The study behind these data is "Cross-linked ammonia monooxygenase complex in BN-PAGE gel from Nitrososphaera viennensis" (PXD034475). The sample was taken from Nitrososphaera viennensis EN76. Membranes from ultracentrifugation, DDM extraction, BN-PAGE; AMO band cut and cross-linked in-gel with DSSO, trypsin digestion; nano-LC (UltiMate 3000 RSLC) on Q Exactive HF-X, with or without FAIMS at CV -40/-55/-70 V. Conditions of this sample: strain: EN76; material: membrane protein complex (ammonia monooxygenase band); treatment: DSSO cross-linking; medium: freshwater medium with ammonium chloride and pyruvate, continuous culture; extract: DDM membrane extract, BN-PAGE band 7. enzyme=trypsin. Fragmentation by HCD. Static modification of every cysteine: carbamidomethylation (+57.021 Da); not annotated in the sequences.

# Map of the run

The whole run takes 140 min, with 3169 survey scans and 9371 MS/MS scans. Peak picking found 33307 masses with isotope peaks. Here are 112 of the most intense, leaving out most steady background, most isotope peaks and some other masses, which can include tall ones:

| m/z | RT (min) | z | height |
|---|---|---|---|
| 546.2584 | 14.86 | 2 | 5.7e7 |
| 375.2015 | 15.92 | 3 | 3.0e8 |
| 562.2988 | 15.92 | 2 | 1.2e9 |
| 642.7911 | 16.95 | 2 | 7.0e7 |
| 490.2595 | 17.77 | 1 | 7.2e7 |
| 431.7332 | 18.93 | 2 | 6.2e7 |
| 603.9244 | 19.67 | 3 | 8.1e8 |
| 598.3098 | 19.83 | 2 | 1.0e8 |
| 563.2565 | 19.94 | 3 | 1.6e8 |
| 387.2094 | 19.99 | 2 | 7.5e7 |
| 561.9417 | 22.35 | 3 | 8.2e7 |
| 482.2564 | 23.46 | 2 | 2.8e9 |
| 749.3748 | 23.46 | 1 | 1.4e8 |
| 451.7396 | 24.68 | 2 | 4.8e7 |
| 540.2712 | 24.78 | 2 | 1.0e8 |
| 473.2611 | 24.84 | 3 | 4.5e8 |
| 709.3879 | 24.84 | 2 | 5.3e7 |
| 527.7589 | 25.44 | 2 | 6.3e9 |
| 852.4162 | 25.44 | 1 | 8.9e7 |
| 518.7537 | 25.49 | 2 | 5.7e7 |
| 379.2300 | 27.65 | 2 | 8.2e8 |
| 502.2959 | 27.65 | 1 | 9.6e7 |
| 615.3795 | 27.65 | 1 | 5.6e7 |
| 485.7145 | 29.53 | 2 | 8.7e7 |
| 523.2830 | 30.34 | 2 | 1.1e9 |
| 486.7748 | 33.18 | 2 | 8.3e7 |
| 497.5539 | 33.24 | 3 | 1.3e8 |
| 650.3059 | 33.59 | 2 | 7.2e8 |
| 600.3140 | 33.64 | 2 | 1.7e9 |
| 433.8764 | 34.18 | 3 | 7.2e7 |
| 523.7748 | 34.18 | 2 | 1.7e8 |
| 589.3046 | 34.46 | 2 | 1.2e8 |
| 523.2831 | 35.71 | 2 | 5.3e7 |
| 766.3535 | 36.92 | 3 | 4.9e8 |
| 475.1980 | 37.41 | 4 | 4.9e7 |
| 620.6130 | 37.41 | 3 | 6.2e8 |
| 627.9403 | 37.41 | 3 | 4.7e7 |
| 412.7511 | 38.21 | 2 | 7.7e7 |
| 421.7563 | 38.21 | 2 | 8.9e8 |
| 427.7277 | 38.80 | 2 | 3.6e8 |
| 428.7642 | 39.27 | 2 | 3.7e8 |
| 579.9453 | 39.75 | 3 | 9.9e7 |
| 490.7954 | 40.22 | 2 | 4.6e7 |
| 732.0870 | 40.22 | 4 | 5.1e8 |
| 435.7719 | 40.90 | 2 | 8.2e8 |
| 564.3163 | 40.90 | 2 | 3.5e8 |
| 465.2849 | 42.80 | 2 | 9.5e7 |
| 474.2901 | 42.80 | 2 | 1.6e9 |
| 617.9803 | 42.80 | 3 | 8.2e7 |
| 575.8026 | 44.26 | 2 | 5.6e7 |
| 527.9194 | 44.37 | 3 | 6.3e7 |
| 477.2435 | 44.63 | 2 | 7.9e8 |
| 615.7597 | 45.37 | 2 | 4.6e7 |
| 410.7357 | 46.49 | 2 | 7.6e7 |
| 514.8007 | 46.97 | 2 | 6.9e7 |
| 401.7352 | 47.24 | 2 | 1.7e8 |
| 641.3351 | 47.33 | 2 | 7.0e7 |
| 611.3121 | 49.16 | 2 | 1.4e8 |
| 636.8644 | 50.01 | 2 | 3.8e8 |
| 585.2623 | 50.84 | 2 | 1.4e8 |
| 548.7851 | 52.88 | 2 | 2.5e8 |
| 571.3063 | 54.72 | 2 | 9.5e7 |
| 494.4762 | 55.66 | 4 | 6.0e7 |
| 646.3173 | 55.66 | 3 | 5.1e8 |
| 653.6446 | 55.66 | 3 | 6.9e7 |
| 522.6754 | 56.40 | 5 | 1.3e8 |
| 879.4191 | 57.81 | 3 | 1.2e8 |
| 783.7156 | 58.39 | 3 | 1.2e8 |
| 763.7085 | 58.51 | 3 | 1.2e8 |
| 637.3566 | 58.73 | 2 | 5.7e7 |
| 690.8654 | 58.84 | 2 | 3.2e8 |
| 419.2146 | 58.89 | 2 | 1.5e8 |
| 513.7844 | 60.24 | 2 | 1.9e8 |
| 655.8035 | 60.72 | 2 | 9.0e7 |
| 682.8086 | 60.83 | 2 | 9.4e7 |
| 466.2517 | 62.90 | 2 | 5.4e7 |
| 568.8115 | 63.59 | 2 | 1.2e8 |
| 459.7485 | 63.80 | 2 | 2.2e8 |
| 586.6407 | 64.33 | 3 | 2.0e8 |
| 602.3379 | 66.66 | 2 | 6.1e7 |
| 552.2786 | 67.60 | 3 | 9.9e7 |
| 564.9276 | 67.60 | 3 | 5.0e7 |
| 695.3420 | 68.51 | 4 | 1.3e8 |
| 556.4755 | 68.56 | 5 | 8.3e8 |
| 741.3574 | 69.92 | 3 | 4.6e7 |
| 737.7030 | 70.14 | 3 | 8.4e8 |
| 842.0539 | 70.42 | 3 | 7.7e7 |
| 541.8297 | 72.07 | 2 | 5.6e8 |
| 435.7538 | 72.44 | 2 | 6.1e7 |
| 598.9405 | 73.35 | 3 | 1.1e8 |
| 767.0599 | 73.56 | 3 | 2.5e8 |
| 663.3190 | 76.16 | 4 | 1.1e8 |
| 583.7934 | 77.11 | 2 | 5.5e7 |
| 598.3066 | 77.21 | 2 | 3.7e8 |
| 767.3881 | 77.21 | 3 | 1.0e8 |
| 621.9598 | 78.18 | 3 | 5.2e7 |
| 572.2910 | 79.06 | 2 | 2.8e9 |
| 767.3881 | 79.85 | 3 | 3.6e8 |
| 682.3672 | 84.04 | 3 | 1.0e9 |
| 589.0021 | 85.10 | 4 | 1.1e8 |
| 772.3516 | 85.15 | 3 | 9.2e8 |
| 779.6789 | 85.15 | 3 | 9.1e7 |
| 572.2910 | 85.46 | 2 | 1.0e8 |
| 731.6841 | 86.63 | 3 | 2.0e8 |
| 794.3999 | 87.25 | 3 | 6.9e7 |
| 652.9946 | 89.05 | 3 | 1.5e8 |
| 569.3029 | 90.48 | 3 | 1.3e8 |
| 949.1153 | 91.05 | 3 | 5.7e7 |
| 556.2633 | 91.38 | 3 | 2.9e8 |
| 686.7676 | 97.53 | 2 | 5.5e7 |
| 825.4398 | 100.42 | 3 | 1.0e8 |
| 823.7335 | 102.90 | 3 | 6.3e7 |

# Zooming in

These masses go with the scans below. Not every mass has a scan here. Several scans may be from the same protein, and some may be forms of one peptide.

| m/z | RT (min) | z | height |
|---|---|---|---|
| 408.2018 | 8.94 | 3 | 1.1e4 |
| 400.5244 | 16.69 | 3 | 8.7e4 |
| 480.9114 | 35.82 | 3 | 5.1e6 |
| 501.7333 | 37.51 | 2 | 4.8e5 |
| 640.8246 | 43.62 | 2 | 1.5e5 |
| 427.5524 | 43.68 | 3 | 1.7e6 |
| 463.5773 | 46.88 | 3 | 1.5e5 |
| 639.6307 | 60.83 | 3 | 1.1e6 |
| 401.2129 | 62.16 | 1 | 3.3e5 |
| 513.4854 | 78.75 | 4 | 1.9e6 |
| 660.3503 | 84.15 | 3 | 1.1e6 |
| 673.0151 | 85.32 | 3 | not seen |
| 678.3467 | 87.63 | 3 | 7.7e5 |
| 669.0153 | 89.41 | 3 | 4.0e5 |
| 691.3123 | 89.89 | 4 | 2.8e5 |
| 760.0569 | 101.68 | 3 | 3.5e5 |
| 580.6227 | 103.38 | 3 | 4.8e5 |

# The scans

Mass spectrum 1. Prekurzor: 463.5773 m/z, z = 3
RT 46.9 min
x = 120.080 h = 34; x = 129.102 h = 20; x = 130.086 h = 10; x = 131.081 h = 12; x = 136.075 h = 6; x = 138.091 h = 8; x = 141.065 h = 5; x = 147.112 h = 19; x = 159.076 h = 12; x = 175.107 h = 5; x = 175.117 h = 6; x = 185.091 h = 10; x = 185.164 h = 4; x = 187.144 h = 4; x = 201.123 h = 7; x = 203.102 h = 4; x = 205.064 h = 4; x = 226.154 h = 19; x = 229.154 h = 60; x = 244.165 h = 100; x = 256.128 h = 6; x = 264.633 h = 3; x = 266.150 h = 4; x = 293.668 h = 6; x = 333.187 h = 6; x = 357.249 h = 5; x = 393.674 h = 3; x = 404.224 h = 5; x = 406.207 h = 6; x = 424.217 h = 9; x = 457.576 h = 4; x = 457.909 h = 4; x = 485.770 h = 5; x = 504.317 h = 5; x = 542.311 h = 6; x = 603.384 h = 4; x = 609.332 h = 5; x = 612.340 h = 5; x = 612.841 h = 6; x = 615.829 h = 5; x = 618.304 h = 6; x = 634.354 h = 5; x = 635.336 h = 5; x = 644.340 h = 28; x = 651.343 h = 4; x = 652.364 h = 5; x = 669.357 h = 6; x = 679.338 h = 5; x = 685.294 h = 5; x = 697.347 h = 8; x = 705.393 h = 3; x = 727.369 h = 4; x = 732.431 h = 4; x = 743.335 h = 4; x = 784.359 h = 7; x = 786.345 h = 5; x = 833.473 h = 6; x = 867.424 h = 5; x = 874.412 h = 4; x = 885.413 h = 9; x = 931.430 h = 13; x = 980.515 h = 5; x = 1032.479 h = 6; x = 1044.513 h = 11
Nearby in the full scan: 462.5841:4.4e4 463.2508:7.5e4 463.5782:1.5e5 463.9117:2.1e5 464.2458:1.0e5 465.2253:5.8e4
Top candidate: TGM[Oxidation]LHTEVFIPK
How sure: 0.99
What each peak is:
ion	m/z
y2	244.17
immonium F	120.08
y11^2+	644.34
y1-18	129.10
y2-18	226.15
y1	147.11
a2	131.08
b2	159.08
y1-17	130.09
b8	885.41
y7	833.47
y9^2+	542.31
y11-64^2+ iso1	612.84
b9	1032.48
b7	786.35
y11-64^2+	612.34
y10^2+	615.83
y4	504.32
y8^2+	485.77
b2-18	141.07
y3	357.25
y11-18^2+	635.34
int(GM[Oxidation])	205.06
precursor-18^3+ iso1	457.91
precursor-18^3+	457.58
y5	603.38
y6	732.43
b7^2+	393.67

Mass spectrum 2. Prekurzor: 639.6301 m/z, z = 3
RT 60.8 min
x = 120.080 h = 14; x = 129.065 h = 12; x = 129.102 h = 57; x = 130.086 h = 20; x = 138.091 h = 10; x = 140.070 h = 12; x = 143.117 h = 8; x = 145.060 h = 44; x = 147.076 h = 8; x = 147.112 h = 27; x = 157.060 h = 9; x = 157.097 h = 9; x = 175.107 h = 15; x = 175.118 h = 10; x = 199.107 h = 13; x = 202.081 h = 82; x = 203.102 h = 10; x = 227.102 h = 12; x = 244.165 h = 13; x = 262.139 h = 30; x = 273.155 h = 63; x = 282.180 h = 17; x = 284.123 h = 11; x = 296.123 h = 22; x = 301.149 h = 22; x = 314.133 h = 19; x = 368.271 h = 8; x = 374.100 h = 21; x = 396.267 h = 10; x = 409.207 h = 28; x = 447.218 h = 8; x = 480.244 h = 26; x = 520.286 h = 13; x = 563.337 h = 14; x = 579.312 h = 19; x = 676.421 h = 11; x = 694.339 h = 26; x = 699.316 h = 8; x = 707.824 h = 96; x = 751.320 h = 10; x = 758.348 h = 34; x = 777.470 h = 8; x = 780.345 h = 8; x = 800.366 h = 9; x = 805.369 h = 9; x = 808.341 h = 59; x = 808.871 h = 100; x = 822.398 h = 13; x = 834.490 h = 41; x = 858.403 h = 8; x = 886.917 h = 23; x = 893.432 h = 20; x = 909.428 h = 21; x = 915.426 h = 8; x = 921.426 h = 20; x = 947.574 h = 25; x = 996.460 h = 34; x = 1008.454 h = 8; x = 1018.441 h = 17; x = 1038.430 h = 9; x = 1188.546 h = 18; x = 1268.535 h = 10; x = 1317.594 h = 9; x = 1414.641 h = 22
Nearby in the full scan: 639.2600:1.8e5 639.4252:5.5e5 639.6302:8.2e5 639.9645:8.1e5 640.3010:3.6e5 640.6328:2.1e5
Top candidate: SGGVTTPEGISSQDVAFDK + a sodium ion in place of a proton (+21.982 Da) (site open)
How sure: 0.90
What each peak is:
ion	m/z
y15^2+	808.87
y13^2+	707.82
b3	202.08
a4	273.16
b9	808.34
y1-18	129.10
b2	145.06
y9	996.46
y14^2+	758.35
y2	262.14
y3	409.21
y1	147.11
y4	480.24
y6	694.34
y17^2+	886.92
y13	1414.64
b4	301.15
y8	909.43
a10	893.43
y1-17	130.09
b10	921.43
y5	579.31
int(TT-28)	175.11
immonium F	120.08
y7	822.40
int(TP)	199.11
int(TT)	203.10
b8	751.32
int(GV)	157.10
y15-17^2+	800.37
y7-17	805.37
y12	1317.59
y13-17^2+	699.32
y18^2+	915.43
y16^2+	858.40
b11	1008.45
a9	780.35

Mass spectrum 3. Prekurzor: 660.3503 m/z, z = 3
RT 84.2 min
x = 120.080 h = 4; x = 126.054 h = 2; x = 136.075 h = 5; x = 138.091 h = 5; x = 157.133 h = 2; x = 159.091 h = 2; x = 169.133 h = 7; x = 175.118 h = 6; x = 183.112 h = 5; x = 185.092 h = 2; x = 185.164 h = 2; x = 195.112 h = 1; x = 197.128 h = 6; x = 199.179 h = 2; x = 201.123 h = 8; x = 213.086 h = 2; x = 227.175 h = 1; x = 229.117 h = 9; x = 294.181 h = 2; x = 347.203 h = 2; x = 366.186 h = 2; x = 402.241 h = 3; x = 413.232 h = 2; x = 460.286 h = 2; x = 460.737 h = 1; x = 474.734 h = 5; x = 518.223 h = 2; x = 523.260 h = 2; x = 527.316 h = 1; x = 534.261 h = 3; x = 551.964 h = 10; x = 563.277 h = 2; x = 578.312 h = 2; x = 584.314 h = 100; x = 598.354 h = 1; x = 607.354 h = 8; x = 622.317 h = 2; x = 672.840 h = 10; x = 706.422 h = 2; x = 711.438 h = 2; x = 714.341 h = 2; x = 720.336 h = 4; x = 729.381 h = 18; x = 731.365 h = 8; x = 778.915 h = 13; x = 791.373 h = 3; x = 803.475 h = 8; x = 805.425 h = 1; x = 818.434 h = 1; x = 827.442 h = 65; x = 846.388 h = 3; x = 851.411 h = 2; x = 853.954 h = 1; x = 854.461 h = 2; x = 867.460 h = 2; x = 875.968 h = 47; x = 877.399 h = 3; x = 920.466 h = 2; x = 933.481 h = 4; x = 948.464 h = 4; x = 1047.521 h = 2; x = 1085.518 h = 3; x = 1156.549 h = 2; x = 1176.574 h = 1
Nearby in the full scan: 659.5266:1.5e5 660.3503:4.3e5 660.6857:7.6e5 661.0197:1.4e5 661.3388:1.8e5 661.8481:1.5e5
Top candidate: LDPPVITSTTEPVFITAR, carrying a sodium ion in place of a proton (+21.982 Da) at an undetermined site
How sure: 0.90
What each peak is:
ion	m/z
y16^3+	584.31
y15^2+	827.44
y16^2+	875.97
y13^2+	729.38
y14^2+	778.92
y15^3+	551.96
y12^2+	672.84
b2	229.12
y7	803.48
y5	607.35
a2	201.12
int(PV-28)	169.13
y1	175.12
int(PV)	197.13
immonium F	120.08
y17^2+	933.48
y7^2+	402.24
y4	460.29
y11^2+	622.32
y16-17^2+	867.46
y6	706.42
int(PPV)	294.18
y3	347.20
int(DP-28)	185.09
int(DP)	213.09
b11	1176.57
int(PP)	195.11
y15-18^2+	818.43

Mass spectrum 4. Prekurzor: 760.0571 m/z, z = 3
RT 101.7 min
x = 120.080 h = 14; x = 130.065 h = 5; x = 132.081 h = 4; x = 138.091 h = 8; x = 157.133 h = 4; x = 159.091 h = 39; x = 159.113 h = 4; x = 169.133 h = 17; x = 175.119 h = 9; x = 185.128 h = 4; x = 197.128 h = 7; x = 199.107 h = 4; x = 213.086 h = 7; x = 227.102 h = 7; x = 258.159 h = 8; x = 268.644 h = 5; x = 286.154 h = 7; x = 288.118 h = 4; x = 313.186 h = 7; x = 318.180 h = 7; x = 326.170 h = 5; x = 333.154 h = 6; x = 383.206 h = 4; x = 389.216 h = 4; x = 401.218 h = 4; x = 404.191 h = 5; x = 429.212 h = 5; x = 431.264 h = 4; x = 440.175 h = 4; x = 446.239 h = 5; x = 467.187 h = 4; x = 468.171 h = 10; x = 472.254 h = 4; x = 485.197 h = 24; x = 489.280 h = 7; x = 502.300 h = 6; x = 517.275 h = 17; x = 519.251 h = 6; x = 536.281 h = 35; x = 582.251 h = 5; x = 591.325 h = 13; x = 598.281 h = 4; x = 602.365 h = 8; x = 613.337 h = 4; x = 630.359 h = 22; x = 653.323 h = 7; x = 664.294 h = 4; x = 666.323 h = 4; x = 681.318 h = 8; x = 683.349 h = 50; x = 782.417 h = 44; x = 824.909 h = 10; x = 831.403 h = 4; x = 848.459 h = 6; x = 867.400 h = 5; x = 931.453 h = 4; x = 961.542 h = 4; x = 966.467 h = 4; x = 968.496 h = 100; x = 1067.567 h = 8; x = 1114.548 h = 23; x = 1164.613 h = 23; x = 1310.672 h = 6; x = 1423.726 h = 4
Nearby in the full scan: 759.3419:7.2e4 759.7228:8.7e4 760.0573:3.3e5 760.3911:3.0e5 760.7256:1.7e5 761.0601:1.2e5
Top candidate: LAQGFIPESGNPVWVFPTYR
How sure: 0.99
What each peak is:
ion	m/z
y7	968.50
y5	683.35
y6	782.42
immonium W	159.09
y4	536.28
int(PESGN)	485.20
b11	1114.55
y9	1164.61
b6	630.36
int(PV-28)	169.13
b5	517.28
immonium F	120.08
y14^2+	824.91
y1	175.12
int(VW-28)	258.16
a6	602.37
y8	1067.57
int(PV)	197.13
int(GFI)	318.18
int(VW)	286.15
int(PE)	227.10
b3	313.19
a5	489.28
y4-17	519.25
b13	1310.67
int(QGF)	333.15
y4^2+	268.64
int(AQGF)	404.19
int(QGFI)	446.24
int(PESGNP)	582.25
y5-17	666.32
int(PT)	199.11
int(PVW)	383.21
b6-17	613.34
b2	185.13
a2	157.13

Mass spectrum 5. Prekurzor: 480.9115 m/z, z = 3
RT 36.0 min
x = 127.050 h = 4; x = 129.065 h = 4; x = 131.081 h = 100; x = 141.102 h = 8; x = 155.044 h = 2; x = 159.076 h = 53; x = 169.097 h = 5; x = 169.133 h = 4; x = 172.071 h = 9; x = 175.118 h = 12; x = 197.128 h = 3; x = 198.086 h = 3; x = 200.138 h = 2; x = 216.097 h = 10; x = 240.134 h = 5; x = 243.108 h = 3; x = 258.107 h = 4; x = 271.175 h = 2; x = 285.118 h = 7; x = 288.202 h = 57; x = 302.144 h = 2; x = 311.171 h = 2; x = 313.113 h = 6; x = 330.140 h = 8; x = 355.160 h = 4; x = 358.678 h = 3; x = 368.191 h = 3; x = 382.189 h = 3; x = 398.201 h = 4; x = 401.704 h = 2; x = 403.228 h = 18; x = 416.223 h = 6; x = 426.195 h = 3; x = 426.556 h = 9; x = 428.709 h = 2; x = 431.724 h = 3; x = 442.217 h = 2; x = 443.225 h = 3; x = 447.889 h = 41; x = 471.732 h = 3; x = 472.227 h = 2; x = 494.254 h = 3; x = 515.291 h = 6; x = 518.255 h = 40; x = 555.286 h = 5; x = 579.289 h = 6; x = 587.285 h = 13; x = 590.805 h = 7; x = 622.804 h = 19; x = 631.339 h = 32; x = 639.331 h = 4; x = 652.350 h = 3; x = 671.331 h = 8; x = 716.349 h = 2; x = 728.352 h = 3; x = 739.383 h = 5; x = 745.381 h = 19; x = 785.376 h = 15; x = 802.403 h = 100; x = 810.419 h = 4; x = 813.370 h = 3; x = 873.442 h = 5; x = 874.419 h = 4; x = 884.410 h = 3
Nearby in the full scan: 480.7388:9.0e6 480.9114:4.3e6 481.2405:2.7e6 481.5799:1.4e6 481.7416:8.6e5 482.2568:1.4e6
Top candidate: VPAGELASHVASM[Oxidation]R
How sure: 0.90
What each peak is:
ion	m/z
y13^3+	447.89
y12^2+	622.80
y7-18	785.38
y11^2+	587.29
y1	175.12
y13^2+	671.33
y12-64^2+	590.81
y5-64	515.29
y4-64	416.22
y5	579.29
y11-64^2+	555.29
y7-64	739.38
y8-64	810.42
y8	874.42
a2	169.13
y13-64^2+	639.33
b2	197.13
y6^2+	358.68
y6-64	652.35
y9^2+	494.25
b9^2+	431.72
y8-18^2+	428.71
y6	716.35

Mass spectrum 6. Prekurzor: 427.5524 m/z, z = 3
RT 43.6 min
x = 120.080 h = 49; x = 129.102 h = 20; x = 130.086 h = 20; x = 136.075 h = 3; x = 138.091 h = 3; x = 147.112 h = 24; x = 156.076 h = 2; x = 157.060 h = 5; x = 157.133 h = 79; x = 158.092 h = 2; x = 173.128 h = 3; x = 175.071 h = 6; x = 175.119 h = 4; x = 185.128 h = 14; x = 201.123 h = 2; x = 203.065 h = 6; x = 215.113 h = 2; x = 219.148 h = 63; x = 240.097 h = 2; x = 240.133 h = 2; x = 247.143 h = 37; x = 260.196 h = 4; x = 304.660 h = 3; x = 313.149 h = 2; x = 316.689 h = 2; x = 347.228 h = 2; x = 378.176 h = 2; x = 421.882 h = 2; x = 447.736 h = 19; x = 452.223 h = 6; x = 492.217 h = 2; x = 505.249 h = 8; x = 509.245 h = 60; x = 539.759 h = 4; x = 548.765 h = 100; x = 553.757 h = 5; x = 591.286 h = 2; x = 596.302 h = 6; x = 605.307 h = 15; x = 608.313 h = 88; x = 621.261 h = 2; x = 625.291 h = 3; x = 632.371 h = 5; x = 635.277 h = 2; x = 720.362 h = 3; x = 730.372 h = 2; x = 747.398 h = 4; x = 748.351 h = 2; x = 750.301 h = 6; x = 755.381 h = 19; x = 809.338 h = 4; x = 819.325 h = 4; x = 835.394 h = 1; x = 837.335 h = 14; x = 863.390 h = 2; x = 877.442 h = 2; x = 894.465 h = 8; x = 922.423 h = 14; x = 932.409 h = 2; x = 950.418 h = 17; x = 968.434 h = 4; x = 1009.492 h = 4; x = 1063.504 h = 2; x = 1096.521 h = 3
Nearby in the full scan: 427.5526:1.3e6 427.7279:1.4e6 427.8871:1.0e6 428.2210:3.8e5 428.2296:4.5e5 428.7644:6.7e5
Top candidate: ALSDFDRESLK
How sure: 0.99
What each peak is:
ion	m/z
y9^2+	548.77
a2	157.13
immonium F	120.08
y1	147.11
y1-18	129.10
y1-17	130.09
y7^2+	447.74
y10^2+	605.31
b2	185.13
y8^2+	505.25
y7	894.47
int(SD-28)	175.07
int(SD)	203.07
y10-18^2+	596.30
y5	632.37
y9-18^2+	539.76
y6	747.40
y2	260.20
y8	1009.49
int(LS-28)	173.13
y9	1096.52
y3	347.23
y5^2+	316.69
y7-17	877.44
int(LS)	201.12
y6-17	730.37

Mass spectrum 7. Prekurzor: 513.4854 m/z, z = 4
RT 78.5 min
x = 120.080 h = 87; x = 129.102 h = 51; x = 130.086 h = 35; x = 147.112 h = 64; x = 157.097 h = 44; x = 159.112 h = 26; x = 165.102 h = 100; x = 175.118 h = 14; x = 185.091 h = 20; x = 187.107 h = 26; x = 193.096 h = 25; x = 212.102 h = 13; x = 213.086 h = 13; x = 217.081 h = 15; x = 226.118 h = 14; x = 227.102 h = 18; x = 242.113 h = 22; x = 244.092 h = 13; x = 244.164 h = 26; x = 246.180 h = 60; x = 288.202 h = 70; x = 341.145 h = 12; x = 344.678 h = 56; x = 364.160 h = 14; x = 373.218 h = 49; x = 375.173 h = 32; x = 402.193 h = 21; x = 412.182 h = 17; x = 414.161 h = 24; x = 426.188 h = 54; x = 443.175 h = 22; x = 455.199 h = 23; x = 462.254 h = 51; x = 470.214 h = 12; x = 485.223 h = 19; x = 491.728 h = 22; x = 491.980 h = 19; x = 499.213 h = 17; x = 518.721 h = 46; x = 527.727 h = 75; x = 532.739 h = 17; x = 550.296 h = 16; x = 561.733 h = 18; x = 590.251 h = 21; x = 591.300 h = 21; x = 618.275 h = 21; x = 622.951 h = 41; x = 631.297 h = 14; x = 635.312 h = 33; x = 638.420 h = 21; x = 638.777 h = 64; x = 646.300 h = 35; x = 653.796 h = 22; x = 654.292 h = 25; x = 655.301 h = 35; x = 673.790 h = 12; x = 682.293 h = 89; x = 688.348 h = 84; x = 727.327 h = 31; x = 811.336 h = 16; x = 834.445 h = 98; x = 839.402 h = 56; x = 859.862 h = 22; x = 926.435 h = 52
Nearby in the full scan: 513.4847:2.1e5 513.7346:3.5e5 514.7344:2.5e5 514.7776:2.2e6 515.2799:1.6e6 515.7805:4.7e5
Top candidate: SPDQAVFALSPPDPESEVK + a calcium ion in place of two protons (+37.947 Da) (site open)
How sure: 0.90
What each peak is:
ion	m/z
immonium F	120.08
y6	688.35
y1	147.11
y2	246.18
y6^2+	344.68
y1-18	129.10
y4	462.25
a2	157.10
y1-17	130.09
y13^2+	727.33
y12^2+ iso1	654.29
int(PESE)	443.18
y12^2+	653.80
y18^4+	491.73
y5	591.30
y11^2+	618.28
b2	185.09
y18^4+ iso1	491.98
y10^2+	561.73
int(PDQA)	412.18
b5	499.21
int(PDQ)	341.15

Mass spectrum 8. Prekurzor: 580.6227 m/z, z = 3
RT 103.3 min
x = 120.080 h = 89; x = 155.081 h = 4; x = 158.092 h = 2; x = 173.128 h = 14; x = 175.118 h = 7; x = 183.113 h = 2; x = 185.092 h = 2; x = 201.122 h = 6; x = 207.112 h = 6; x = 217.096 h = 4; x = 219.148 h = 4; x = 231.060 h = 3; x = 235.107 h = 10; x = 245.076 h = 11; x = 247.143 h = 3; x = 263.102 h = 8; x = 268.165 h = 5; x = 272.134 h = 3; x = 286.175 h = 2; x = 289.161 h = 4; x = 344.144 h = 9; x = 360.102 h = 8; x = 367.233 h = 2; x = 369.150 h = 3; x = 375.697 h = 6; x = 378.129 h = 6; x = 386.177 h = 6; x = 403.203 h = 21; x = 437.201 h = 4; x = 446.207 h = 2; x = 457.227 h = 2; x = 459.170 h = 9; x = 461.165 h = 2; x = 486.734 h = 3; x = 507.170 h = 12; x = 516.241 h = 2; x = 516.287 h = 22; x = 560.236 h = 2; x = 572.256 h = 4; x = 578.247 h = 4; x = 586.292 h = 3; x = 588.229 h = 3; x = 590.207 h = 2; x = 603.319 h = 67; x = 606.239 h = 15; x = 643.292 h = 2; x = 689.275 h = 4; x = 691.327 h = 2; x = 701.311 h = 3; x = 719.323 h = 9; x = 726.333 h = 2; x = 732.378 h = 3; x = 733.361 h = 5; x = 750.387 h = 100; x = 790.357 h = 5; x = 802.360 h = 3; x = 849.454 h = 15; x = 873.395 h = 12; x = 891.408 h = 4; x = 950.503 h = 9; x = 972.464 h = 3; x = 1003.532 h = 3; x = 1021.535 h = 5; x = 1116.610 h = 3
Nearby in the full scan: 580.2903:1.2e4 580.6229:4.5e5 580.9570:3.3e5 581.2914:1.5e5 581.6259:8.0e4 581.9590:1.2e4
Top candidate: FDDEVLATVFSINNR
How sure: 0.99
What each peak is:
ion	m/z
y6	750.39
immonium F	120.08
y5	603.32
y4	516.29
y3	403.20
b5	606.24
y7	849.45
int(TV-28)	173.13
b4	507.17
b8-18	873.40
int(DE)	245.08
a2	235.11
int(DDEV)	459.17
b6	719.32
int(DEV)	344.14
y8	950.50
int(DDE)	360.10
b2	263.10
y1	175.12
b3	378.13
y6^2+	375.70
int(TV)	201.12
y3-17	386.18
y9	1021.54
y6-17	733.36
b7	790.36
int(LAT-18)	268.17
int(VF-28)	219.15
a5	578.25
y2	289.16
b8	891.41
y9-18	1003.53
b9-18	972.46
y2-17	272.13
y6-18	732.38
b5-18	588.23
int(VF)	247.14
y5-17	586.29
y10-18	1116.61
int(DD)	231.06
b6-18	701.31
a6	691.33
int(LAT)	286.18
int(TV-18)	183.11
y1-17	158.09
int(DEVL)	457.23

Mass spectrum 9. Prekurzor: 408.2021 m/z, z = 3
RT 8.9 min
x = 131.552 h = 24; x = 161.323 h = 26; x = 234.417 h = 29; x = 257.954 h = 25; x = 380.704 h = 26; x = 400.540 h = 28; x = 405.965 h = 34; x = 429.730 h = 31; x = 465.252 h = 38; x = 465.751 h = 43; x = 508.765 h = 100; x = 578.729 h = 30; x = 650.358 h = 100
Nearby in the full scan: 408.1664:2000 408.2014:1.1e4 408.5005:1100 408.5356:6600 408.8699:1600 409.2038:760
Top candidate: ESQDLDFAVAK
How sure: 0.60
What each peak is:
ion	m/z
y6	650.36

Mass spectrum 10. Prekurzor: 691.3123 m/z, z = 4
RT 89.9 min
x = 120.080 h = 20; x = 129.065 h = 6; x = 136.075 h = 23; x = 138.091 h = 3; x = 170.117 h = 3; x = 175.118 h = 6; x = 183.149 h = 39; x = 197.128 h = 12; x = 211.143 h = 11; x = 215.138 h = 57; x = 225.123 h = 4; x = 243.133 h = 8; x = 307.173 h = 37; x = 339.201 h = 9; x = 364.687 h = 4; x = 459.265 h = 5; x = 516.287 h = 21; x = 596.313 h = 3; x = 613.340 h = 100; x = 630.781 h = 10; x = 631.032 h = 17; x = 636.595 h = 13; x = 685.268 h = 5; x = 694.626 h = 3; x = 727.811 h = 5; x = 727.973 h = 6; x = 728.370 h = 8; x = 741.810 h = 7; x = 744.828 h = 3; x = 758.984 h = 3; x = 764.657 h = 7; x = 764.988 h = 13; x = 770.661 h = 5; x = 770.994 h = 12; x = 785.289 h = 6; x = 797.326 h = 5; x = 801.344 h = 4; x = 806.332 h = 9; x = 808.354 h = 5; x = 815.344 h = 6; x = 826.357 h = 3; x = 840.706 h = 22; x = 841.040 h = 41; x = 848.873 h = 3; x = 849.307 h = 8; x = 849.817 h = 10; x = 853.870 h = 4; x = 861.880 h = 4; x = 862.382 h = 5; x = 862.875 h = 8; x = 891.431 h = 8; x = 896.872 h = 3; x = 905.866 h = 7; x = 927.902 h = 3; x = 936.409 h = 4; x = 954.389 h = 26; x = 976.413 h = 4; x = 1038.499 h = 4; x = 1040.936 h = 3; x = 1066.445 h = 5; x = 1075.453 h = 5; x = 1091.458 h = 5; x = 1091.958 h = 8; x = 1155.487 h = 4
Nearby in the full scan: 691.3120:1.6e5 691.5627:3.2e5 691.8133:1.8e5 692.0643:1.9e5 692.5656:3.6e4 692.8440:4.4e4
Top candidate: unknown

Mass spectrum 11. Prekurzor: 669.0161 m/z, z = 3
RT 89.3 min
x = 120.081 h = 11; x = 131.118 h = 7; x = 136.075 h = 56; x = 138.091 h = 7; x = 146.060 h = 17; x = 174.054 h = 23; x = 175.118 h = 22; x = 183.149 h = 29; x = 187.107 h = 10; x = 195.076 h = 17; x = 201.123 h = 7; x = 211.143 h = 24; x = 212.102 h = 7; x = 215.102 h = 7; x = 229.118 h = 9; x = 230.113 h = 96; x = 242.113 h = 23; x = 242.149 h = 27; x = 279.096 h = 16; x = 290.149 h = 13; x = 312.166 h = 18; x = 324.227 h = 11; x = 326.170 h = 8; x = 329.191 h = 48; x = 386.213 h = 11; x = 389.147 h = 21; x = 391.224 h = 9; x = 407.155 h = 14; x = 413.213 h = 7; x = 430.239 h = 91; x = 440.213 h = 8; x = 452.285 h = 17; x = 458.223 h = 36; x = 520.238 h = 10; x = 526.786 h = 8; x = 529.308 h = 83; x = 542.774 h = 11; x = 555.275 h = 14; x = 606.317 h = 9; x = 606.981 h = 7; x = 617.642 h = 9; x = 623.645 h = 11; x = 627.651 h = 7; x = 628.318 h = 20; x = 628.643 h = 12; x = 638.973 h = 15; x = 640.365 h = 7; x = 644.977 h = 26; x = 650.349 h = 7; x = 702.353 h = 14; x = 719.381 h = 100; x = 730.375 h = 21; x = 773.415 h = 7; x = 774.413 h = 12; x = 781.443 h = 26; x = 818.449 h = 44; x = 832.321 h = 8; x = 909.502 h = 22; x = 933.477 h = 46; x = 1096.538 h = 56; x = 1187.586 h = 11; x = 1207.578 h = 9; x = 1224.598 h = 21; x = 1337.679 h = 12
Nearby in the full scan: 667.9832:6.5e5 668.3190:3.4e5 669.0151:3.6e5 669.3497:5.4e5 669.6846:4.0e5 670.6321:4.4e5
Top candidate: TQVEPILQYDVW[Trp->Kynurenin]VTPGR
How sure: 0.90
What each peak is:
ion	m/z
y6	719.38
b2	230.11
y4	430.24
y5	529.31
y9	1096.54
immonium Y	136.08
y3	329.19
y8	933.48
y7	818.45
b4	458.22
int(PI-28)	183.15
int(LQ)	242.15
b7	781.44
int(PI)	211.14
y1	175.12
b8	909.50
int(PILQYD)	730.38
y10	1224.60
y3-17	312.17
int(PILQ)	452.29
int(YD)	279.10
y6-17	702.35
int(QYD)	407.16
b5	555.28
int(VW[Trp->Kynurenin])	290.15
y13^2+	774.41
y11	1337.68
b10	1187.59
int(PIL)	324.23
int(DV-28)	187.11
int(LQYD)	520.24
y10-17	1207.58
int(VE)	229.12
int(VEP)	326.17
b4-18	440.21
int(DV)	215.10
b6-18	650.35
int(VT)	201.12
b2-18	212.10
y4-17	413.21

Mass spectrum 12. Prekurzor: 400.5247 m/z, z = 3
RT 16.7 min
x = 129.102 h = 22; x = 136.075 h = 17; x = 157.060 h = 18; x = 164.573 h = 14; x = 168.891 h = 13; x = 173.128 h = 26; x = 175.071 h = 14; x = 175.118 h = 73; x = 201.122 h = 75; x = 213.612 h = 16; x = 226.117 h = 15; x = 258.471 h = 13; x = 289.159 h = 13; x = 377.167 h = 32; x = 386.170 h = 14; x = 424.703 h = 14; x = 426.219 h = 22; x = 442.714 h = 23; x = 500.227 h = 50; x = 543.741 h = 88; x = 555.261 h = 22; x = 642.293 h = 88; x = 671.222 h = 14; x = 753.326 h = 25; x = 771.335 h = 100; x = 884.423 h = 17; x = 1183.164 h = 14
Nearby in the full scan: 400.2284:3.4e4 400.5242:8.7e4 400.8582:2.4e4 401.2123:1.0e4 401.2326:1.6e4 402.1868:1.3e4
Top candidate: ISDIESEHNR
How sure: 0.99
What each peak is:
ion	m/z
y6	771.34
y9^2+	543.74
y5	642.29
b2	201.12
y1	175.12
y8^2+	500.23
y6-18^2+	377.17
a2	173.13
y6-18	753.33
y7^2+	442.71
y4	555.26
y3	426.22
y7	884.42
y3^2+	213.61
y6^2+	386.17
y2	289.16

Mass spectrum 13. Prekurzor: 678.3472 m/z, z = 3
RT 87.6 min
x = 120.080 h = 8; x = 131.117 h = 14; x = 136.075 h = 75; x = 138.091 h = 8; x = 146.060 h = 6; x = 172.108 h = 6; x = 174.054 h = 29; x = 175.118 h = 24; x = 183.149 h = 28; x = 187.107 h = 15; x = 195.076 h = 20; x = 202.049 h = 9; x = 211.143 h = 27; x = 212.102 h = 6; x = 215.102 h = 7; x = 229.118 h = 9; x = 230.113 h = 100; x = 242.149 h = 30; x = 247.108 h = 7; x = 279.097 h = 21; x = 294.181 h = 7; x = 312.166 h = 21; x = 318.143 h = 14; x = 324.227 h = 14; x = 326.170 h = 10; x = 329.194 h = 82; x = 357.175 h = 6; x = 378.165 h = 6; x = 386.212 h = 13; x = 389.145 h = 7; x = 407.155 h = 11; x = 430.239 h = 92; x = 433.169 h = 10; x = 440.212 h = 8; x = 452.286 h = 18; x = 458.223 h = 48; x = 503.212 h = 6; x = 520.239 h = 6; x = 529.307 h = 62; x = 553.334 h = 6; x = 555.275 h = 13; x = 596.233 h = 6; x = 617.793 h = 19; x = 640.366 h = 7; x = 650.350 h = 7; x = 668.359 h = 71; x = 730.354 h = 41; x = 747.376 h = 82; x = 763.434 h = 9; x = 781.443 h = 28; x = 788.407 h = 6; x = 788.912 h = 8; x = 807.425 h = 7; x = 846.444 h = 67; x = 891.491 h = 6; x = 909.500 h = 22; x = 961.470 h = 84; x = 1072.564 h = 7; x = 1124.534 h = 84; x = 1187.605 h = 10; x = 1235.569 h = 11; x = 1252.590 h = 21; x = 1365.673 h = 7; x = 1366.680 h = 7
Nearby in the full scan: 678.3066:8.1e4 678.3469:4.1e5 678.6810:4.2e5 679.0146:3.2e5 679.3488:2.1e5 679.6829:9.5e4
Compared with scan 11, the neutral mass is about 27.99 Da heavier. Shared peaks include that scan's b4, b5, b7, b8, y1, y3, y4 and y5. Moved by the same mass: that scan's y6 to 747.38, y7 to 846.44, y8 to 961.47, y9 to 1124.53, y10 to 1252.59.
Top candidate: TQVEPILQYDVW[Dioxidation]VTPGR
How sure: 0.90
What each peak is:
ion	m/z
b2	230.11
y4	430.24
y9	1124.53
y8	961.47
y3	329.19
y6	747.38
immonium Y	136.08
b6	668.36
y7	846.44
y5	529.31
b4	458.22
y6-17	730.35
int(LQ)	242.15
b7	781.44
int(PI-28)	183.15
int(PI)	211.14
y1	175.12
b8	909.50
y10	1252.59
int(YD)	279.10
y3-17	312.17
y10-18^2+	617.79
int(PILQ)	452.29
int(DV-28)	187.11
int(VW[Dioxidation])	318.14
int(PIL)	324.23
b5	555.28
int(QYD)	407.16
y10-17	1235.57
int(VEP)	326.17
int(DVW[Dioxidation])	433.17
b7-18	763.43
int(VE)	229.12
b4-18	440.21
y13^2+ iso1	788.91
y11 iso1	1366.68
y11	1365.67
b9	1072.56
b6-18	650.35
a6	640.37
int(DV)	215.10
b8-18	891.49
b2-18	212.10
int(LQYD)	520.24
int(YDVW[Dioxidation])	596.23
int(YDV)	378.17
y13^2+	788.41
int(QVE)	357.18

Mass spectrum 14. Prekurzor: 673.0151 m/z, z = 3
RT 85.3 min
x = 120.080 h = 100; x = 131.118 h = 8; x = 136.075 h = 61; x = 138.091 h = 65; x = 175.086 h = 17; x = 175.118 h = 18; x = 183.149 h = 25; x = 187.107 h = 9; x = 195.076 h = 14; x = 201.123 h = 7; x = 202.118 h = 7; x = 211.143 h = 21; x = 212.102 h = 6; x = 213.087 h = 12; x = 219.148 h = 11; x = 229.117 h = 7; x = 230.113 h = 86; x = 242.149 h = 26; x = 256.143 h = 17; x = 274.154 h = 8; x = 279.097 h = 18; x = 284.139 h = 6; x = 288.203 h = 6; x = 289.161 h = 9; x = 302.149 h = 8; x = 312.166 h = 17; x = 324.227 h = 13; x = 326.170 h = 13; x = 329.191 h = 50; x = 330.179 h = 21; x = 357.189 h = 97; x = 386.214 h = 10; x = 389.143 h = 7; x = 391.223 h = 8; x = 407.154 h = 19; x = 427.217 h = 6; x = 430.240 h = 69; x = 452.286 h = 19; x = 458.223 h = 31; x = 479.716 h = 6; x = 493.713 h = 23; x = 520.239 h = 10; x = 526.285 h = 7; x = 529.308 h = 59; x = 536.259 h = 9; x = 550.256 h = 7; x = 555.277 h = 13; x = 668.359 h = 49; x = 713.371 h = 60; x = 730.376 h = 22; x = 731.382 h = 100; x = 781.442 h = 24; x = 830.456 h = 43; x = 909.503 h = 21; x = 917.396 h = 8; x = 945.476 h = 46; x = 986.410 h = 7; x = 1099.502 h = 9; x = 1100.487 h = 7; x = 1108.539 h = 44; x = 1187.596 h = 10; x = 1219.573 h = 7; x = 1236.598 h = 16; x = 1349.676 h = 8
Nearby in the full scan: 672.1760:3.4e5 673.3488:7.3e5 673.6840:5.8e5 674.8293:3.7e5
Against scan 11, the neutral mass is about 12.00 Da heavier. Shared peaks include that scan's b5, b7, b8, b10, y1, y3, y4 and y5. Shifted by that mass: that scan's y6 to 731.38, y7 to 830.46, y8 to 945.48, y9 to 1108.54, y10 to 1236.60.
Top candidate: TQVEPILQYDVW[Oxidation]VTPGR
How sure: 0.90
What each peak is:
ion	m/z
y6	731.38
y6-18^2+	357.19
b2	230.11
y4	430.24
immonium Y	136.08
y6-18	713.37
y5	529.31
y3	329.19
b6	668.36
y8	945.48
y9	1108.54
y7	830.46
b4	458.22
int(LQ)	242.15
int(PI-28)	183.15
b7	781.44
int(PILQYD)	730.38
b8	909.50
int(PI)	211.14
int(PILQ)	452.29
int(QYD)	407.15
int(YD)	279.10
y1	175.12
y3-17	312.17
y10	1236.60
int(PIL)	324.23
int(VEP)	326.17
b5	555.28
b2-17	213.09
b10	1187.60
int(LQYD)	520.24
y11	1349.68
int(VW[Oxidation]-28)	274.15
int(VW[Oxidation])	302.15
int(VT)	201.12
int(VE)	229.12
y10-17	1219.57
a2	202.12
b2-18	212.10

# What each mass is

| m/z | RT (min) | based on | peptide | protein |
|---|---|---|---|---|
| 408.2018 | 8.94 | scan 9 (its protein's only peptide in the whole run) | ESQDLDFAVAK (uncertain) | Nucleotidyltransferase (A0A060HSJ1), if the peptide is right (rests on one peptide) |
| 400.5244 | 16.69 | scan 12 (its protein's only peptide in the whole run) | ISDIESEHNR | bax1 (rests on one peptide) |
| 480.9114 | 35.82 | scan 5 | VPAGELASHVASM[Oxidation]R | histidine kinase (A0A060HME2) |
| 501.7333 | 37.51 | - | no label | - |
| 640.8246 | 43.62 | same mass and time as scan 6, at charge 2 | ALSDFDRESLK | Uncharacterized protein (A0A060HKP0) |
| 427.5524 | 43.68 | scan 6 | ALSDFDRESLK | Uncharacterized protein (A0A060HKP0) |
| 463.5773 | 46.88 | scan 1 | TGM[Oxidation]LHTEVFIPK | Uncharacterized protein (A0A060HKP0) |
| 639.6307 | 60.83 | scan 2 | SGGVTTPEGISSQDVAFDK plus a sodium ion in place of a proton (+21.982 Da), site not determined | Uncharacterized protein (A0A060HKP0) |
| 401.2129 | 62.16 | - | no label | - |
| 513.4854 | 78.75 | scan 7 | SPDQAVFALSPPDPESEVK with a calcium ion in place of two protons (+37.947 Da); the site is not settled | Uncharacterized protein (A0A060HKP0) |
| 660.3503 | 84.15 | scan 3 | LDPPVITSTTEPVFITAR with a sodium ion in place of a proton (+21.982 Da); the site is not settled | Uncharacterized protein (A0A060HKP0) |
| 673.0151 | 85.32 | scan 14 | TQVEPILQYDVW[Oxidation]VTPGR | Uncharacterized protein (A0A060HKP0) |
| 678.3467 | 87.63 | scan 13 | TQVEPILQYDVW[Dioxidation]VTPGR | Uncharacterized protein (A0A060HKP0) |
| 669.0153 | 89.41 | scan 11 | TQVEPILQYDVW[Trp->Kynurenin]VTPGR | Uncharacterized protein (A0A060HKP0) |
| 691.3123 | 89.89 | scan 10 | no label | - |
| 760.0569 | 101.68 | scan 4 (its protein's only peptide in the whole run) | LAQGFIPESGNPVWVFPTYR | Glycosyl transferase family 2 (A0A060HBW5) (rests on one peptide) |
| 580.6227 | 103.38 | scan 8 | FDDEVLATVFSINNR | histidine kinase (A0A060HME2) |

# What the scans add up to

- Scans 1, 2, 3, 6, 7, 11, 13 and 14: 6 peptides of Uncharacterized protein (NVIE_028080, A0A060HKP0). These scans cover residues 51-68, 176-192, 245-267, 311-329 and 390-408 of its 463 residues.
- Scans 5 and 8: 2 peptides of histidine kinase (NVIE_001570, A0A060HME2). These scans cover residues 39-53 and 104-117 of its 635 residues.